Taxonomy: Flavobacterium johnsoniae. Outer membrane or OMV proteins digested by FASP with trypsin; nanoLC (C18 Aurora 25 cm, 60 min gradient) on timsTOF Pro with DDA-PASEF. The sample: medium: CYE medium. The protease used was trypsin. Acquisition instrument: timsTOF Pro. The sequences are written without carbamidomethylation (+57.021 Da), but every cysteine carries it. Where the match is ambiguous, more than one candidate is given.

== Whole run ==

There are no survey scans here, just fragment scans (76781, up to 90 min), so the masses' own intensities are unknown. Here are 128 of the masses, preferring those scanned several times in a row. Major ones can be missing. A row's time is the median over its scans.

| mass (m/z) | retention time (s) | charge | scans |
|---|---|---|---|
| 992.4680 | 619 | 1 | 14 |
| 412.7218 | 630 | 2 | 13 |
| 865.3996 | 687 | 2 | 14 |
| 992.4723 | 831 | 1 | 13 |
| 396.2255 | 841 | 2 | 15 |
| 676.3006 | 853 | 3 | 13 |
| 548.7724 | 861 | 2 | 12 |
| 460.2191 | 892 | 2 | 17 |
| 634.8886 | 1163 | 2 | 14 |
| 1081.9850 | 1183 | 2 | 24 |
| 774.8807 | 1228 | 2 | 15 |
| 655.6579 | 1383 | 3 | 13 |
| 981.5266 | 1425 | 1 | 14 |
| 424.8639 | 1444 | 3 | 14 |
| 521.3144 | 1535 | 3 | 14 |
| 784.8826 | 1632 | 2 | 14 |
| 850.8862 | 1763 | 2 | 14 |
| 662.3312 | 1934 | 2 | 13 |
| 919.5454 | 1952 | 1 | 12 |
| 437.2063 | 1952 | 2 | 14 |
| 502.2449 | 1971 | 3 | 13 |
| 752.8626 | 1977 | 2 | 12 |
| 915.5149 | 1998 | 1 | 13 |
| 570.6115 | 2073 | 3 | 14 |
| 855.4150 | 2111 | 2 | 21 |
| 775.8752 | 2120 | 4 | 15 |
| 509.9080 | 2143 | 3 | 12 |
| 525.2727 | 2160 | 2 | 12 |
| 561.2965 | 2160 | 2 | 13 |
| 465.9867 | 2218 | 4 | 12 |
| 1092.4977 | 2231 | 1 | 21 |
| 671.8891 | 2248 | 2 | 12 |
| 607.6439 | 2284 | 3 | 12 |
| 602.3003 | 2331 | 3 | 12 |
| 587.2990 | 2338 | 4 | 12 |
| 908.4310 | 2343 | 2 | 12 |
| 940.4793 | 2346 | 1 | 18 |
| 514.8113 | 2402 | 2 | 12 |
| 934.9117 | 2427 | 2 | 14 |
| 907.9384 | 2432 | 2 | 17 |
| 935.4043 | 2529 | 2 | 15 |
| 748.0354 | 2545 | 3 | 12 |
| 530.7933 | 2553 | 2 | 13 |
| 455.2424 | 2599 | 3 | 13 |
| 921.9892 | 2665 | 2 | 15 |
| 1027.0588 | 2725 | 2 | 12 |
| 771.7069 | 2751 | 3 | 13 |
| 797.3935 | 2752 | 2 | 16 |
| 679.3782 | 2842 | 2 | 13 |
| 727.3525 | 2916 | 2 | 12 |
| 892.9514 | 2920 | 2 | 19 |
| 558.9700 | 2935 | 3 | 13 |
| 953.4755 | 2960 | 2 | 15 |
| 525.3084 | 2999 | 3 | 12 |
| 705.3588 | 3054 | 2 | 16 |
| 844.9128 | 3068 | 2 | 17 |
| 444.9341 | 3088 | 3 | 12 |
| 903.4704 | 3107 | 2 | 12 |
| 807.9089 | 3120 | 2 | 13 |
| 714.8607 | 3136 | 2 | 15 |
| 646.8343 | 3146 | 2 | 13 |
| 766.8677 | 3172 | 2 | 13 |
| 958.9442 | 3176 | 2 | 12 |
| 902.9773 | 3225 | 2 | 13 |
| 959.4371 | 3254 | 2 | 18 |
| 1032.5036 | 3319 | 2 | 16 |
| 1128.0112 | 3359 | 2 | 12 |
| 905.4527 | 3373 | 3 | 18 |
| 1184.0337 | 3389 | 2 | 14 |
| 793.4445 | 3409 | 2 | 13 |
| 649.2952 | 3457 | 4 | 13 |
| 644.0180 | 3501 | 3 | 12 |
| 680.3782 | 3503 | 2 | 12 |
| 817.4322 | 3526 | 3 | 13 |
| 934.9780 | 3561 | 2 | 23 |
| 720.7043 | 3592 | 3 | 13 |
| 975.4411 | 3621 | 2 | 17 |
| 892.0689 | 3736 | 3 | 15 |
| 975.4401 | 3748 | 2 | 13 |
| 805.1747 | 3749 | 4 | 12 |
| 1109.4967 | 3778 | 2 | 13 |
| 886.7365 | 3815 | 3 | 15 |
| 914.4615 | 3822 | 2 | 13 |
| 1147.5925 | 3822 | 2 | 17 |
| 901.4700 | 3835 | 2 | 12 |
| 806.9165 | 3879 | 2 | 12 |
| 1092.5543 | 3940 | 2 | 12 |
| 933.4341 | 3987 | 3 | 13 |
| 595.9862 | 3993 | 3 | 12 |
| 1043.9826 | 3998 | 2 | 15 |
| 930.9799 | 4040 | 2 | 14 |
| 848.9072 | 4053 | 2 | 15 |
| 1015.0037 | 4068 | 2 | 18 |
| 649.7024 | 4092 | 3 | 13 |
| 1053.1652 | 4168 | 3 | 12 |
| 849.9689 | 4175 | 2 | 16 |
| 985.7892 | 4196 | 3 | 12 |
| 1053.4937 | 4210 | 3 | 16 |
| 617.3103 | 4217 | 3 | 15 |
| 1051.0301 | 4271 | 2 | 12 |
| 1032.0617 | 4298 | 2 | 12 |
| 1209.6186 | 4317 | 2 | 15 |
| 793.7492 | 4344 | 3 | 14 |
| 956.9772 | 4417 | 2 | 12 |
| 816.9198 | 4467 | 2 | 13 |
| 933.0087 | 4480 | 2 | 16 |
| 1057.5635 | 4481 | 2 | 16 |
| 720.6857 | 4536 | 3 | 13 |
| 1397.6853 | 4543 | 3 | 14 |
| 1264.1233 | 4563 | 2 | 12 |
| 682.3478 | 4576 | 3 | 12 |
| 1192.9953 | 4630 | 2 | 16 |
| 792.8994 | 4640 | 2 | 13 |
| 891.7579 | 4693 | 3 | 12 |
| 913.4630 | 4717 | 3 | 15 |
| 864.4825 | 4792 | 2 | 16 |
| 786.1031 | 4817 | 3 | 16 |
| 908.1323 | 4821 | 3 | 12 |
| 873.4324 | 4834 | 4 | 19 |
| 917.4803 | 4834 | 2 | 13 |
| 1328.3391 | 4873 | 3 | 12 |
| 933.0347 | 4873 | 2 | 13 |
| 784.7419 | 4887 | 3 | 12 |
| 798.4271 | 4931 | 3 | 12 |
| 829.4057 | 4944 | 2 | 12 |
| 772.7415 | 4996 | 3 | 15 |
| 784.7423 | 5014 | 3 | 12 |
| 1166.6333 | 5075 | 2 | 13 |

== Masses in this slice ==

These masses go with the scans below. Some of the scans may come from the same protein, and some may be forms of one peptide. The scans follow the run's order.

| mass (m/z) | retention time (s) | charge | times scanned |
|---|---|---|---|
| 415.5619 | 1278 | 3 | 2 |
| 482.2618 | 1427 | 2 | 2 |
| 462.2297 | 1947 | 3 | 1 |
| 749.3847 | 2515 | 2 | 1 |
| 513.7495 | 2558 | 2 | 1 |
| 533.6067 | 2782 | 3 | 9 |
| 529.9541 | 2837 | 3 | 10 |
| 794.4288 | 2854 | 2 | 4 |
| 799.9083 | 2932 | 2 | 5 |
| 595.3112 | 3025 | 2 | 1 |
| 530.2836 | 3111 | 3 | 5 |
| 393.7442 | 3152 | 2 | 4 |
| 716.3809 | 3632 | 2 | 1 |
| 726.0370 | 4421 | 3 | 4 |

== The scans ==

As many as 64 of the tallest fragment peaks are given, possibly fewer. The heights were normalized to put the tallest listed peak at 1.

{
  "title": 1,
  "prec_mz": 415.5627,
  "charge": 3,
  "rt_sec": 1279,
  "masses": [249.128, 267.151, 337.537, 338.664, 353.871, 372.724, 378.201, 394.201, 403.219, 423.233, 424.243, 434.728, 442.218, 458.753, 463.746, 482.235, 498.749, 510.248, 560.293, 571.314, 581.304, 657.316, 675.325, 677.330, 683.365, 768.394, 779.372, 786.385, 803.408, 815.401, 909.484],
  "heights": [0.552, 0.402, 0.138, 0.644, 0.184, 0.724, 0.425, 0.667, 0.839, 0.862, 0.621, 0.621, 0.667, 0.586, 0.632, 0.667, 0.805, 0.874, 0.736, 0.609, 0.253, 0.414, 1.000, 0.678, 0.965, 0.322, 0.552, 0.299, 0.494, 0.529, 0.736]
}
Best match: NTILKDHTFR - secure
Ion assignments:
b7-NH3++: 403.219
y3+: 423.233
y7++: 458.753
int. KDHT: 482.235
y4+: 560.293
y5-H2O+: 657.316
y5+: 675.325
y6-NH3+: 786.385
y6+: 803.408

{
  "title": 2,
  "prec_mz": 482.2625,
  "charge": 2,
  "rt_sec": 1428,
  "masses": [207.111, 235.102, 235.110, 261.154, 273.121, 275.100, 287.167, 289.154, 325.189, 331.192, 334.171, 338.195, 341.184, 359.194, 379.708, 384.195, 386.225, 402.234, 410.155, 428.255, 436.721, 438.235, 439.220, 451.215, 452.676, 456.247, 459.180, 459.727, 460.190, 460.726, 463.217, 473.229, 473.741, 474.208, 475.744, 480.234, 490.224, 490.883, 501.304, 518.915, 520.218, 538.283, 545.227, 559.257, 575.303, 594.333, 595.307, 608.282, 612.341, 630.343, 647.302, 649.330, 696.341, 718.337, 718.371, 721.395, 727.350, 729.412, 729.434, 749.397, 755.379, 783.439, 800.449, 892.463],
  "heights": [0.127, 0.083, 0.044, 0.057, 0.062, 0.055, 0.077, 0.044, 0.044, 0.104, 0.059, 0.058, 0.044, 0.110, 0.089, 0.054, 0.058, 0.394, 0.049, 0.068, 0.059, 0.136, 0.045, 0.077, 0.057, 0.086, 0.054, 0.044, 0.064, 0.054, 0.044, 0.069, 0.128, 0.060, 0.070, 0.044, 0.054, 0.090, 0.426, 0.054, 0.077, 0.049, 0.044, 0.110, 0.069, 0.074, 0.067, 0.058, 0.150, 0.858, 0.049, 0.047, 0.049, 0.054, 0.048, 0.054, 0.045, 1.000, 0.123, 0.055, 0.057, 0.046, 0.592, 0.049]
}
Best match: YAVEVAT(-h2o)TK - uncertain or YAVEVATT(-h2o)K - uncertain
Same sequence; the site is what is uncertain.
Ion assignments (top candidate):
a2+: 207.111
b2+: 235.110
y3+: 331.192
b3+: 334.171
y4+: 402.234
b4+: 463.217
prec-NH3++: 473.741
y5+: 501.304
y6-H2O+: 612.341
y6+: 630.343
y7+: 729.412
y8+: 800.449

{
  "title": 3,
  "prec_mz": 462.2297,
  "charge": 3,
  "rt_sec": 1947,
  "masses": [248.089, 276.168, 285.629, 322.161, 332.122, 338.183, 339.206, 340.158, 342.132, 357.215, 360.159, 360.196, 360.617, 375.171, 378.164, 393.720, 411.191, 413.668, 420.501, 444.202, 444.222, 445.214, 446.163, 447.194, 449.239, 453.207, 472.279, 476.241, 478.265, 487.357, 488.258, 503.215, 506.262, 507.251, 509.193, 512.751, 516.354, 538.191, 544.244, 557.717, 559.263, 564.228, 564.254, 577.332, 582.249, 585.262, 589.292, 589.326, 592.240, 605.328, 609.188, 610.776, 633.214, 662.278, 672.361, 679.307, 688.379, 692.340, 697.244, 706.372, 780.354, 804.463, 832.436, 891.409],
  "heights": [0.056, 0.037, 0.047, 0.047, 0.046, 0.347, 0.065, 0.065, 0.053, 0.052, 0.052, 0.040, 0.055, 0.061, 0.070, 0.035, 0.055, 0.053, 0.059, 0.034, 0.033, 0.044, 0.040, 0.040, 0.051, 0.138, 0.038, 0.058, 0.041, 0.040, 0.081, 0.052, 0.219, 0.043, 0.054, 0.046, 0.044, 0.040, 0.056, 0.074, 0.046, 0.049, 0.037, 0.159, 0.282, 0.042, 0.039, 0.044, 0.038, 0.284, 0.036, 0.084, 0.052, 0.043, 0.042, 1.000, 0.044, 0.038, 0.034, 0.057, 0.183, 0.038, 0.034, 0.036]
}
Best match: KETFVTPEDYR - secure
Ion assignments:
y2+: 338.183
y5++: 340.158
int. PED: 342.132
int. ETF: 378.164
int. TFVT: 449.239
y3+: 453.207
a4+: 478.265
b4-H2O+: 488.258
b4+: 506.262
a5+: 577.332
y4+: 582.249
b5+: 605.328
y5-NH3+: 662.278
y5+: 679.307
b6-H2O+: 688.379
b6+: 706.372
y6+: 780.354

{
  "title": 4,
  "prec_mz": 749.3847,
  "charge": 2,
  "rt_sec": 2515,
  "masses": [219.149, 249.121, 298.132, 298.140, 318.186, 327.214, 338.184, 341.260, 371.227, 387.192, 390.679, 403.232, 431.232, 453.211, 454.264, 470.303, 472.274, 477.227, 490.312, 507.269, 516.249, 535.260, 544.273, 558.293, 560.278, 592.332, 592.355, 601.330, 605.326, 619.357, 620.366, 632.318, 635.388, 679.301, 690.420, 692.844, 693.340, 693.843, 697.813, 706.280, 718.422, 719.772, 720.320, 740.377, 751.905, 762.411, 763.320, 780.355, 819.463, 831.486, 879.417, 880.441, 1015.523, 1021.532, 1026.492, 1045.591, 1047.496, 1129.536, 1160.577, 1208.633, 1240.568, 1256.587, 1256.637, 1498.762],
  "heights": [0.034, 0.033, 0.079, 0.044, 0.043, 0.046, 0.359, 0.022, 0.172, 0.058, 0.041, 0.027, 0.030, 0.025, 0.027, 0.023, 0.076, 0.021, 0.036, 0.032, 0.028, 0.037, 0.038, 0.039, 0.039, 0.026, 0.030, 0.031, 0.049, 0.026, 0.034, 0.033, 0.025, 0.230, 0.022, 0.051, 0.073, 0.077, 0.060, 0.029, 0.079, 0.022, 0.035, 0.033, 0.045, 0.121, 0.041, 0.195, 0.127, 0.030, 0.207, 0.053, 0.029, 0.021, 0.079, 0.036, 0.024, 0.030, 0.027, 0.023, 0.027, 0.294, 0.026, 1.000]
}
Compared with scan 3, this peptide measures about 113.09 Da heavier. The peaks in common include scan 3's y2+, y3+, y5+ and y6+. Shifted by that mass: scan 3's b4+ to 619.357 (b5+ here), b5+ to 718.422 (b6+ here), b6+ to 819.463 (b7+ here).
Best match: IKETFVTPEDYR - secure
Ion assignments:
y2+: 338.184
b3+: 371.227
y6++: 390.679
y3+: 453.211
b4-H2O+: 454.264
b4+: 472.274
b5-H2O+: 601.330
b5+: 619.357
y5+: 679.301
a6+: 690.420
y11++: 692.844
y11++ isotope: 693.340
y11++ 2nd isotope: 693.843
b6+: 718.422
prec-H2O++: 740.377
y6-NH3+: 763.320
y6+: 780.355
b7+: 819.463
y7+: 879.417
y8+: 1026.492
b10+: 1160.577
y10+: 1256.587

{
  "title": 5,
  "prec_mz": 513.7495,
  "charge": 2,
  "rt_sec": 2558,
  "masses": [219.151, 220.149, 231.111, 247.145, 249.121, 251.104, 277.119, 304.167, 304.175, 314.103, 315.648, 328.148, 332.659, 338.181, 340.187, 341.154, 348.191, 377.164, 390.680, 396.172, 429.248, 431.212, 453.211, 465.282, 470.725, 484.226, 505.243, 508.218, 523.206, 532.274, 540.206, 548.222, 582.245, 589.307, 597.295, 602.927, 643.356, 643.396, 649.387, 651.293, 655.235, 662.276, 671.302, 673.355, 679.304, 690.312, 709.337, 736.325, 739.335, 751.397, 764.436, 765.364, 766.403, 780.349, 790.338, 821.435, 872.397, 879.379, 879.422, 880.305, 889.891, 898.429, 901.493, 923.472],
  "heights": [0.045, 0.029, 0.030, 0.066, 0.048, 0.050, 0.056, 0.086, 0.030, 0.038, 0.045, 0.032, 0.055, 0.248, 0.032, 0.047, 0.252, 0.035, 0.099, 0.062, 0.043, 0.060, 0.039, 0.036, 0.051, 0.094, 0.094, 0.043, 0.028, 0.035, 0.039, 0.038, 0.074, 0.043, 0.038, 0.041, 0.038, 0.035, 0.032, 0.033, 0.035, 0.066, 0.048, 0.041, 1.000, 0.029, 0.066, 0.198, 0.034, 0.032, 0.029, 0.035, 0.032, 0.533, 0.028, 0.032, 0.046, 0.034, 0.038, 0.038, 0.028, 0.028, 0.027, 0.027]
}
Against scan 3, this peptide measures about 358.18 Da lighter. Shared peaks include scan 3's y2+, y3+, y4+, y5+ and y6+. Moved by the same mass: that scan's b5+ to 247.145 (b2+ here), b6+ to 348.191 (b3+ here).
Best match: FVTPEDYR - secure
Ion assignments:
a2+: 219.151
b2+: 247.145
int. TPE: 328.148
y2+: 338.181
b3+: 348.191
y6++: 390.680
y7-H2O++: 431.212
y3+: 453.211
prec-NH3++: 505.243
y4+: 582.245
y5-NH3+: 662.276
b6-H2O+: 671.302
y5+: 679.304
y6+: 780.349
y7+: 879.422

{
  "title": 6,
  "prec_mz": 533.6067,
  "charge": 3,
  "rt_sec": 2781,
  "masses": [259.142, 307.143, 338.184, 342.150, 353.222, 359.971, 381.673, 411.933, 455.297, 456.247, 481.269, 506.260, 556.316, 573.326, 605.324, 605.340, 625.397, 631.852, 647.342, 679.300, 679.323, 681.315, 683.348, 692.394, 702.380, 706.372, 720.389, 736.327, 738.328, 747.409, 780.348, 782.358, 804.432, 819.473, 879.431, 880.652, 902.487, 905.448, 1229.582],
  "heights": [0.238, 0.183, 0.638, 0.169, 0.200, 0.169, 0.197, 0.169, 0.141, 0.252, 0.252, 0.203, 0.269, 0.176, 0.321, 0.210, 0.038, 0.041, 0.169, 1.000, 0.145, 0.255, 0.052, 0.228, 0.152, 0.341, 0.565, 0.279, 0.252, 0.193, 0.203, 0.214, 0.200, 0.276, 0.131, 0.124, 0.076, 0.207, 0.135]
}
Against scan 4, the neutral mass is about 101.04 Da heavier. The peaks in common include that scan's y2+, y5+, y6+ and y7+. Shifted by that mass: scan 4's b4+ to 573.326 (b5+ here), b5+ to 720.389 (b6+ here), b6+ to 819.473 (b7+ here).
Best match: TIKETFVTPEDYR - probable
Ion assignments:
y2+: 338.184
y6-H2O++: 381.673
int. KETF: 506.260
b5+: 573.326
y5+: 679.300
b6-H2O+: 702.380
b6+: 720.389
y6+: 780.348
b7+: 819.473
y7+: 879.431
b8-H2O+: 902.487

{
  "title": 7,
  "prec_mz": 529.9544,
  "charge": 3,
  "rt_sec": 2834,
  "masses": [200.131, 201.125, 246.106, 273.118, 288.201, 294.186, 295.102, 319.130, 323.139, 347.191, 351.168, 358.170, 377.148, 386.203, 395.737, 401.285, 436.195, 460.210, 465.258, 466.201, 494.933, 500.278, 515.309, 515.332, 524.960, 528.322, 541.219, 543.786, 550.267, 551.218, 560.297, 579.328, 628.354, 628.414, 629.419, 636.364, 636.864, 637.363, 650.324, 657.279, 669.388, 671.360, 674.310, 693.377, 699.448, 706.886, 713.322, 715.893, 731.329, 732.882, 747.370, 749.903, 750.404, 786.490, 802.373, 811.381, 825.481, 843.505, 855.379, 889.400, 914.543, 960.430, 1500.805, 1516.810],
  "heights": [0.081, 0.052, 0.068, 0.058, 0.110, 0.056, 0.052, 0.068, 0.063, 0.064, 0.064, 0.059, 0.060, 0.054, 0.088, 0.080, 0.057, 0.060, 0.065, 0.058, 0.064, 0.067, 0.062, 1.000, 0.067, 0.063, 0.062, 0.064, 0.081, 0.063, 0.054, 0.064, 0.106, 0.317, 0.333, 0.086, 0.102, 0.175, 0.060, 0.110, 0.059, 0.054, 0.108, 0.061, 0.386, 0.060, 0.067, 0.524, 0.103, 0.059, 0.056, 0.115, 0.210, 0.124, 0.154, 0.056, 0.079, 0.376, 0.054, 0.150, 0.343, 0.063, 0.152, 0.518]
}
Best match: ASGTNDKAGSALNLLR - secure
Ion assignments:
int. GTN: 273.118
y2+: 288.201
int. NDK: 358.170
int. SALN: 386.203
y3+: 401.285
b10-H2O++: 436.195
y4+: 515.332
y11++: 579.328
y5+: 628.414
y12++: 636.364
y12++ isotope: 636.864
b7-NH3+: 657.279
b7+: 674.310
y6+: 699.448
y14-NH3++: 706.886
y15-H2O++: 749.903
y15-NH3++: 750.404
y7+: 786.490
b9+: 802.373
y8-H2O+: 825.481
y8+: 843.505
b10+: 889.400
y9+: 914.543
b11+: 960.430
y15+: 1516.810

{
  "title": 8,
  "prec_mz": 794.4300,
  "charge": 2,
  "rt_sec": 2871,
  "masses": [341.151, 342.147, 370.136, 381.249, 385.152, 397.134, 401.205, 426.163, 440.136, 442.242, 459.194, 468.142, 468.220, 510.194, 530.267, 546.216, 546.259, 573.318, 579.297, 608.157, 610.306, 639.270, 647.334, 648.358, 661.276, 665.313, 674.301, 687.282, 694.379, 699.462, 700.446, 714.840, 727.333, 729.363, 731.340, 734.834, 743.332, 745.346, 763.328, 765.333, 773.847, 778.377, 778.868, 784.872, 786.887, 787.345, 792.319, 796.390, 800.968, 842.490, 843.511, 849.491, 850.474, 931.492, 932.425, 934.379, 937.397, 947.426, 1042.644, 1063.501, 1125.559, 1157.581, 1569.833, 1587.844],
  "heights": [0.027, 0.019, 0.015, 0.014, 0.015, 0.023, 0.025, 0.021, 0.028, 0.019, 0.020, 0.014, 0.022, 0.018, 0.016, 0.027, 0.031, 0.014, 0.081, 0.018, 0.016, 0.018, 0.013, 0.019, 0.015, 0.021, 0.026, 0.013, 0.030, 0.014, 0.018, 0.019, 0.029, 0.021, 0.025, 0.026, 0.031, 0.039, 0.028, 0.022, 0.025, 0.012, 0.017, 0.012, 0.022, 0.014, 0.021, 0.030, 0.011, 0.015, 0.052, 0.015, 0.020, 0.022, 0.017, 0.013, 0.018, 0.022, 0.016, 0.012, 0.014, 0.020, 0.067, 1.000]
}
The same neutral mass as scan 7, in a different charge state. Recurring here: that scan's b7+, y6+ and y8+.
Best match: ASGTNDKAGSALNLLR - probable
Ion assignments:
b6+: 546.216
b7+: 674.301
y6+: 699.462
b8-H2O+: 727.333
b8+: 745.346
y8+: 843.511
y10+: 1042.644
prec+: 1587.844

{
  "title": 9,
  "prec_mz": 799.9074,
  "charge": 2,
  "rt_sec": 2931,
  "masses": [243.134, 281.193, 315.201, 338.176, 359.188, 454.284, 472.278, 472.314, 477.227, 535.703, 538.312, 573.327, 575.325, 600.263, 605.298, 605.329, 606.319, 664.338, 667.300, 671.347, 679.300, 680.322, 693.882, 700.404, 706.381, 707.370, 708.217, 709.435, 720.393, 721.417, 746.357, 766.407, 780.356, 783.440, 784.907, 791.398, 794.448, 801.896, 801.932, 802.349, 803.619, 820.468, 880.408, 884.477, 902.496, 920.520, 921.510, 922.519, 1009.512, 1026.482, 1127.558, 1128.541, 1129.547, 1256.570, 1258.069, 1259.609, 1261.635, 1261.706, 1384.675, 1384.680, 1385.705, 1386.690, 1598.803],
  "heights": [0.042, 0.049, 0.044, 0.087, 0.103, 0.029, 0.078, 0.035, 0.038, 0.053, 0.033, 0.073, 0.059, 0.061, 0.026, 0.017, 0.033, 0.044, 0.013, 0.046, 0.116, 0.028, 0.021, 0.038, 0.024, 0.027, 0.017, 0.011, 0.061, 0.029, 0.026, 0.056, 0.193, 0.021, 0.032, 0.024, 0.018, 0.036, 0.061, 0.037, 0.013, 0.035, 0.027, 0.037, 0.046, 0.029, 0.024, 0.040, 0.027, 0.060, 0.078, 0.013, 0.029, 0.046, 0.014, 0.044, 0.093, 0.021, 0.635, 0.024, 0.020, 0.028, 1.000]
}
The same neutral mass as scan 6, in a different charge state, but 3 min later. Recurring here: scan 6's b5+, b6+, y2+, y5+ and y6+.
Best match: TIKETFVTPEDYR - secure
Ion assignments:
y2+: 338.176
b4+: 472.278
b5+: 573.327
y5+: 679.300
b6+: 720.393
y6+: 780.356
prec-NH3++: 791.398
b8-H2O+: 902.496
b8+: 920.520
y8+: 1026.482
y9+: 1127.558
y10+: 1256.570
b11+: 1261.635
y11+: 1384.675
prec+: 1598.803

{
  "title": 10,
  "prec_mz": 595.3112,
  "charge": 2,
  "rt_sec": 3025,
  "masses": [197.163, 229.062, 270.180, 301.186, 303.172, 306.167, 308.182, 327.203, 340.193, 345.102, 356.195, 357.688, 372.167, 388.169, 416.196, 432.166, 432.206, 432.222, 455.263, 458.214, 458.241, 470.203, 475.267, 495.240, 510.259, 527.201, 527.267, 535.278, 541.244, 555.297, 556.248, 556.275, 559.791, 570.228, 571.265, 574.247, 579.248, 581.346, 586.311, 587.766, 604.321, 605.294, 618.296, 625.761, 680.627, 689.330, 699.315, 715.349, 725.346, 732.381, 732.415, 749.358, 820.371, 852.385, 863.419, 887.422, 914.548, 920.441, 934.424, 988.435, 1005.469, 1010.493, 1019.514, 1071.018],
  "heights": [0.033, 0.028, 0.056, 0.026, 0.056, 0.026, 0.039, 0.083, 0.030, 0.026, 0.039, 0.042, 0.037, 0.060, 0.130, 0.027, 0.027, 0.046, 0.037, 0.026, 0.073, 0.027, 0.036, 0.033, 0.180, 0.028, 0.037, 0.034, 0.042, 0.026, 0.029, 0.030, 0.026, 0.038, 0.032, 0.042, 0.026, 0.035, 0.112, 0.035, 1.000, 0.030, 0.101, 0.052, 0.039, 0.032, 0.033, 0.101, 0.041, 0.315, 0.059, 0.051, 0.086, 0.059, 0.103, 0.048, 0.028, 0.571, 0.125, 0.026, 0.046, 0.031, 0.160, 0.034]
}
Best match: AVVGMQPFGGAR - secure
Ion assignments:
b3+: 270.180
y3+: 303.172
b4+: 327.203
int. VGMQ: 416.196
y8++: 432.206
b5+: 458.241
y10++: 510.259
y11++: 559.791
b6+: 586.311
y6+: 604.321
y7-NH3+: 715.349
y7+: 732.381
y8+: 863.419
y9+: 920.441
y10+: 1019.514

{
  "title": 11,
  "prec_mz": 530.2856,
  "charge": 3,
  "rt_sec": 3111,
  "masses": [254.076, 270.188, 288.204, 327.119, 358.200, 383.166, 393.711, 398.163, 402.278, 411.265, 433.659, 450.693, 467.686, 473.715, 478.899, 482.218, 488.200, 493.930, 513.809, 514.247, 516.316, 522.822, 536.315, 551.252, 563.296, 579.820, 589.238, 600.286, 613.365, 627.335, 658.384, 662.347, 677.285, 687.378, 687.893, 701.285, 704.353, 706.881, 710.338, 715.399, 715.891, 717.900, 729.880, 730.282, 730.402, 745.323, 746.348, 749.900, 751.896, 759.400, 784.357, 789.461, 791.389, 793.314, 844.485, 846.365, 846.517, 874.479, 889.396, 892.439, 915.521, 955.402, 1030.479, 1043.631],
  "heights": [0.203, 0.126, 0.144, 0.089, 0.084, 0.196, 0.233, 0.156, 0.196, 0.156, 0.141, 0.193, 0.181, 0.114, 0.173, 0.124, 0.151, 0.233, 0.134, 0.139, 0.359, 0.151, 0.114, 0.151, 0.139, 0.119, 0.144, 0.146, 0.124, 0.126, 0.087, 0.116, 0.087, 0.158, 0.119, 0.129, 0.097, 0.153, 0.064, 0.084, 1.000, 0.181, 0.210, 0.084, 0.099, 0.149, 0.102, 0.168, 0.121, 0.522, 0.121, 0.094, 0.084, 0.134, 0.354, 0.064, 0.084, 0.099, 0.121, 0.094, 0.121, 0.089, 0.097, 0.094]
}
Relative to scan 7, the neutral mass is about 0.99 Da heavier. Shared peaks include that scan's b10+ and y2+. Shifted by that mass, divided by the ion's charge: that scan's y4+ to 516.316, y8+ to 844.485, y9+ to 915.521, y11++ to 579.820.
Best match: ASGTNDKAGSALN(deam)LLR - probable
Ion assignments:
y2+: 288.204
y10-NH3++: 513.809
y4+: 516.316
y11++: 579.820
y13++: 687.378
y14-H2O++: 706.881
y14++: 715.891
y15++: 759.400
b9-H2O+: 784.357
y8+: 844.485
b10+: 889.396
y9+: 915.521
y10+: 1043.631

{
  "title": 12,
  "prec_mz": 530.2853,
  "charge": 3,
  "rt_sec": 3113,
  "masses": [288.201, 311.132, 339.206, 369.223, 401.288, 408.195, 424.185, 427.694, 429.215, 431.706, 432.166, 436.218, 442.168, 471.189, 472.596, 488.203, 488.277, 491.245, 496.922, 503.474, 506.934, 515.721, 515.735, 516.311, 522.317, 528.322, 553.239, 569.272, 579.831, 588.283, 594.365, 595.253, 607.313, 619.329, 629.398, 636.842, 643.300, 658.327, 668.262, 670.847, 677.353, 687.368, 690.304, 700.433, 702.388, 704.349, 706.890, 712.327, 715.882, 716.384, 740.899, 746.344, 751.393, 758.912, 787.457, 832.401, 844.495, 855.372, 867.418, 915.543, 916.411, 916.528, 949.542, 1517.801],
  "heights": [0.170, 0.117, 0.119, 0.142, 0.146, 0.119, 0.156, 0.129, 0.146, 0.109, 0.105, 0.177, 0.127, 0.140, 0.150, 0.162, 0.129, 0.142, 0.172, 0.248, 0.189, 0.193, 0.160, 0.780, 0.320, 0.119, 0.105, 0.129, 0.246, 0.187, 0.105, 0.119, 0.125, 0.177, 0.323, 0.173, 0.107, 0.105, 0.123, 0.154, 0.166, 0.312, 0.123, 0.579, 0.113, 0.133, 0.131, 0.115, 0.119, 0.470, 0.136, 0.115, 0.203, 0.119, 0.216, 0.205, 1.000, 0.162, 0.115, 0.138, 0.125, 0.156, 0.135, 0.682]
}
The same precursor as scan 11 and at about the same time. The peaks in common include scan 11's y2+, y4+, y8+, y11++, y13++ and y14++.
Best match: ASGTNDKAGSALN(deam)LLR - secure
Ion assignments:
y2+: 288.201
y3+: 401.288
y4+: 516.311
y10++: 522.317
y11++: 579.831
y5+: 629.398
y12++: 636.842
y13++: 687.368
y6+: 700.433
y14-H2O++: 706.890
y14++: 715.882
y7+: 787.457
y8+: 844.495
y9+: 915.543
y15+: 1517.801

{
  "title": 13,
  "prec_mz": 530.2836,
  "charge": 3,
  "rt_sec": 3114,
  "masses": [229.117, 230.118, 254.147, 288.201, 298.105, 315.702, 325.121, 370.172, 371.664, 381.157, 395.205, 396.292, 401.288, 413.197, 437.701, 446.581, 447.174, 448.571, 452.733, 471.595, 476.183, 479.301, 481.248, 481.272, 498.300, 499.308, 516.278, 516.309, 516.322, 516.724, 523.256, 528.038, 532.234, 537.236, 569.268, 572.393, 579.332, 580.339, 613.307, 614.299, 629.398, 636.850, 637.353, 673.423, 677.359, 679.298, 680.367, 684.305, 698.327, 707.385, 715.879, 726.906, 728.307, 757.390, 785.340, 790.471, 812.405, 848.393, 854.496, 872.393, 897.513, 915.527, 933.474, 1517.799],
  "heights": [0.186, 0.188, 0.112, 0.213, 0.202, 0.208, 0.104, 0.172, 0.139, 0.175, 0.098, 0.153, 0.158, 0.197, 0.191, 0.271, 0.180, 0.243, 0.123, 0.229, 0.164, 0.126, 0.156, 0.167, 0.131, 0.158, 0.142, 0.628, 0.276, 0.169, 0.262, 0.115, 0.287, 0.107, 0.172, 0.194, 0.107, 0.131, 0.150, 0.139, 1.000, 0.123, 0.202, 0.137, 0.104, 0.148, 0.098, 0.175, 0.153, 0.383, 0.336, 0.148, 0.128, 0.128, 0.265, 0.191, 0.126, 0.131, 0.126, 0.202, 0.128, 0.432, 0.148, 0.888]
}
Same precursor as scan 12 and at about the same time. The peaks in common include scan 12's y2+, y3+, y4+, y5+, y9+, y12++, y14++ and y15+.
Best match: ASGTNDKAGSALN(deam)LLR - secure
Ion assignments:
y2+: 288.201
y3+: 401.288
y4-H2O+: 498.300
y4+: 516.309
y5+: 629.398
y12++: 636.850
y14++: 715.879
b8-NH3+: 728.307
b9-NH3+: 785.340
y9-H2O+: 897.513
y9+: 915.527
y15+: 1517.799

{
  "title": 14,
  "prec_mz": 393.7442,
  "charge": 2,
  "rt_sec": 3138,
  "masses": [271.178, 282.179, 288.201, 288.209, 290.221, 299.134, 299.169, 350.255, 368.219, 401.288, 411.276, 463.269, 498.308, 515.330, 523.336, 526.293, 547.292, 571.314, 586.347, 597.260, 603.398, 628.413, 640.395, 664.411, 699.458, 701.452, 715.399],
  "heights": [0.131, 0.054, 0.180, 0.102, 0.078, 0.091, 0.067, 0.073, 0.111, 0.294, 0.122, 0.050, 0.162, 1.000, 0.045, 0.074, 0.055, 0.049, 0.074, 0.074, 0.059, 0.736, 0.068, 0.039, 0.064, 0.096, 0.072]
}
Compared with scan 7, this peptide measures about 801.37 Da lighter. Recurring here: scan 7's y2+, y3+, y4+, y5+ and y6+.
Best match: SALNLLR - secure
Ion assignments:
y2-NH3+: 271.178
y2+: 288.201
int. ALN: 299.169
y3+: 401.288
y4-NH3+: 498.308
y4+: 515.330
y5+: 628.413
y6+: 699.458

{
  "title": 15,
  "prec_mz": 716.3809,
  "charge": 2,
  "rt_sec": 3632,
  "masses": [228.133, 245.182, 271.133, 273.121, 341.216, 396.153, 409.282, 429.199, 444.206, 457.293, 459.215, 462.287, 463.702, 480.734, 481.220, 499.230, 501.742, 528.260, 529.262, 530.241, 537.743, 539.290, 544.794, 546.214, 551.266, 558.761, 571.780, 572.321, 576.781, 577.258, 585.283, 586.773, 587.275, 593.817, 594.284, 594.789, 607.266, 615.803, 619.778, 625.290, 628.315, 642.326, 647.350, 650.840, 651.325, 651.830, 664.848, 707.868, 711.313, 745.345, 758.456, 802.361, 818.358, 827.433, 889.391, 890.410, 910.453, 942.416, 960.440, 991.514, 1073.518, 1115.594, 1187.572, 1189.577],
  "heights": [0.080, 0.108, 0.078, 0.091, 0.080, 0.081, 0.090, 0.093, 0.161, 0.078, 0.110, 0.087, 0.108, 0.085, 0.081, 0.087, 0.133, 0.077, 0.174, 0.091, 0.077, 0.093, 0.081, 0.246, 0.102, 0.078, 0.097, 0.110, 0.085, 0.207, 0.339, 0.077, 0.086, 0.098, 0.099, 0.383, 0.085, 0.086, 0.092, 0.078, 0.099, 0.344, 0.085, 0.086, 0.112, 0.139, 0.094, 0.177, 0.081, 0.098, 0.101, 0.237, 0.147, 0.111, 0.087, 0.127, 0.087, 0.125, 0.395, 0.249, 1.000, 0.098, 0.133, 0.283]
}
Relative to scan 7, the neutral mass is about 156.09 Da lighter. Shared peaks include scan 7's b9+, b10+ and b11+. Shifted by that mass: scan 7's y9+ to 758.456 (y8+ here).
Best match: ASGTNDKAGSALNLL - secure
Ion assignments:
int. LN: 228.133
y2+: 245.182
y3-H2O+: 341.216
int. TNDK: 459.215
b12-H2O++: 528.260
b6+: 546.214
b13-H2O++: 585.283
b13++: 594.284
b14-NH3++: 642.326
b14++: 650.840
prec-NH3++: 707.868
b8+: 745.345
y8+: 758.456
b9+: 802.361
b10+: 889.391
b11-H2O+: 942.416
b11+: 960.440
b12+: 1073.518
y11+: 1115.594
b13+: 1187.572

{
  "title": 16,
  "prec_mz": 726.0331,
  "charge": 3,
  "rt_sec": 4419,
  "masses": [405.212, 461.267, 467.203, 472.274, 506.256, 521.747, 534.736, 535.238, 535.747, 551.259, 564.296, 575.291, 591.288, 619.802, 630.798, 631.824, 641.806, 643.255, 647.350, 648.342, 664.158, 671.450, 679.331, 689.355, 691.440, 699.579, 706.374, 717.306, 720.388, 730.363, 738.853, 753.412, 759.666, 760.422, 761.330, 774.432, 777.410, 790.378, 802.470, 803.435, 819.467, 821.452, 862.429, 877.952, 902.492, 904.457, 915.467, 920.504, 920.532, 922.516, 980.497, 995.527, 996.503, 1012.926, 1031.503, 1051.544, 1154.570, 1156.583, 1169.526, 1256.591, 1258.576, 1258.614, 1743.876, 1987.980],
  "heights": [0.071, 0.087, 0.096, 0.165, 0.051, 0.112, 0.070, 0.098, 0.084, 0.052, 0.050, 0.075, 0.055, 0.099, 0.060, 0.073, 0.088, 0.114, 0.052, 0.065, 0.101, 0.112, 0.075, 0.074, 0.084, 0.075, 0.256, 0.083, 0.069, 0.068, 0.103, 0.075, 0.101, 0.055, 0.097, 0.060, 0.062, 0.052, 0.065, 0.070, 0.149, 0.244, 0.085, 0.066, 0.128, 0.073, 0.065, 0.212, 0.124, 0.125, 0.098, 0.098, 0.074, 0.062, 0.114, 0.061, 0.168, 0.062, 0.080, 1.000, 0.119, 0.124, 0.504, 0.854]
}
Compared with scan 9, the neutral mass is about 577.28 Da heavier. The peaks in common include scan 9's b4+, b6+ and b8+. Shifted by that mass: that scan's y2+ to 915.467 (y7+ here), y5+ to 1256.591 (y10+ here).
Best match: TIKETFVTPEDYRYPFLG - probable
Ion assignments:
b4+: 472.274
int. KETF: 506.256
y10-H2O++: 619.802
y11++: 679.331
b6+: 720.388
b7+: 819.467
b8-H2O+: 902.492
y7+: 915.467
b8+: 920.504
y10+: 1256.591
b14+: 1743.876
b16+: 1987.980

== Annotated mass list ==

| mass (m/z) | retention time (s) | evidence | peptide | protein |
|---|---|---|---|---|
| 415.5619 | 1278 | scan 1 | NTILKDHTFR | asparagine synthase (glutamine-hydrolyzing) (A0A1M5PR54) |
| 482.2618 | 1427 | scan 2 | YAVEVAT(-h2o)TK (site uncertain) | L-glutamate gamma-semialdehyde dehydrogenase (A0A1M5FX64) |
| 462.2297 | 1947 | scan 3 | KETFVTPEDYR | L-glutamate gamma-semialdehyde dehydrogenase (A0A1M5FX64) |
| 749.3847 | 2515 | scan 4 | IKETFVTPEDYR | L-glutamate gamma-semialdehyde dehydrogenase (A0A1M5FX64) |
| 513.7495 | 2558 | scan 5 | FVTPEDYR | L-glutamate gamma-semialdehyde dehydrogenase (A0A1M5FX64) |
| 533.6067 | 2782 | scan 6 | TIKETFVTPEDYR | L-glutamate gamma-semialdehyde dehydrogenase (A0A1M5FX64) |
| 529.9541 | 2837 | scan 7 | ASGTNDKAGSALNLLR | L-glutamate gamma-semialdehyde dehydrogenase (A0A1M5FX64) |
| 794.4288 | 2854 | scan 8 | ASGTNDKAGSALNLLR | L-glutamate gamma-semialdehyde dehydrogenase (A0A1M5FX64) |
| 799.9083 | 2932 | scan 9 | TIKETFVTPEDYR | L-glutamate gamma-semialdehyde dehydrogenase (A0A1M5FX64) |
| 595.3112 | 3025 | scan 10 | AVVGMQPFGGAR | L-glutamate gamma-semialdehyde dehydrogenase (A0A1M5FX64) |
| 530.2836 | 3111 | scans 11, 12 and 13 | ASGTNDKAGSALN(deam)LLR | L-glutamate gamma-semialdehyde dehydrogenase (A0A1M5FX64) |
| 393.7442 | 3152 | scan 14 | SALNLLR | L-glutamate gamma-semialdehyde dehydrogenase (A0A1M5FX64) |
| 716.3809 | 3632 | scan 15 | ASGTNDKAGSALNLL | L-glutamate gamma-semialdehyde dehydrogenase (A0A1M5FX64) |
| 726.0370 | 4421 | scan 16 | TIKETFVTPEDYRYPFLG | L-glutamate gamma-semialdehyde dehydrogenase (A0A1M5FX64) |

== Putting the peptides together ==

- Scans 2, 3, 4, 5, 6, 7, 8, 9, 10, 11, 12, 13, 14, 15 and 16: 10 peptides of L-glutamate gamma-semialdehyde dehydrogenase (SAMN05444388_101152, A0A1M5FX64). These scans cover residues 466-474, 491-518 and 524-541 of its 541 residues.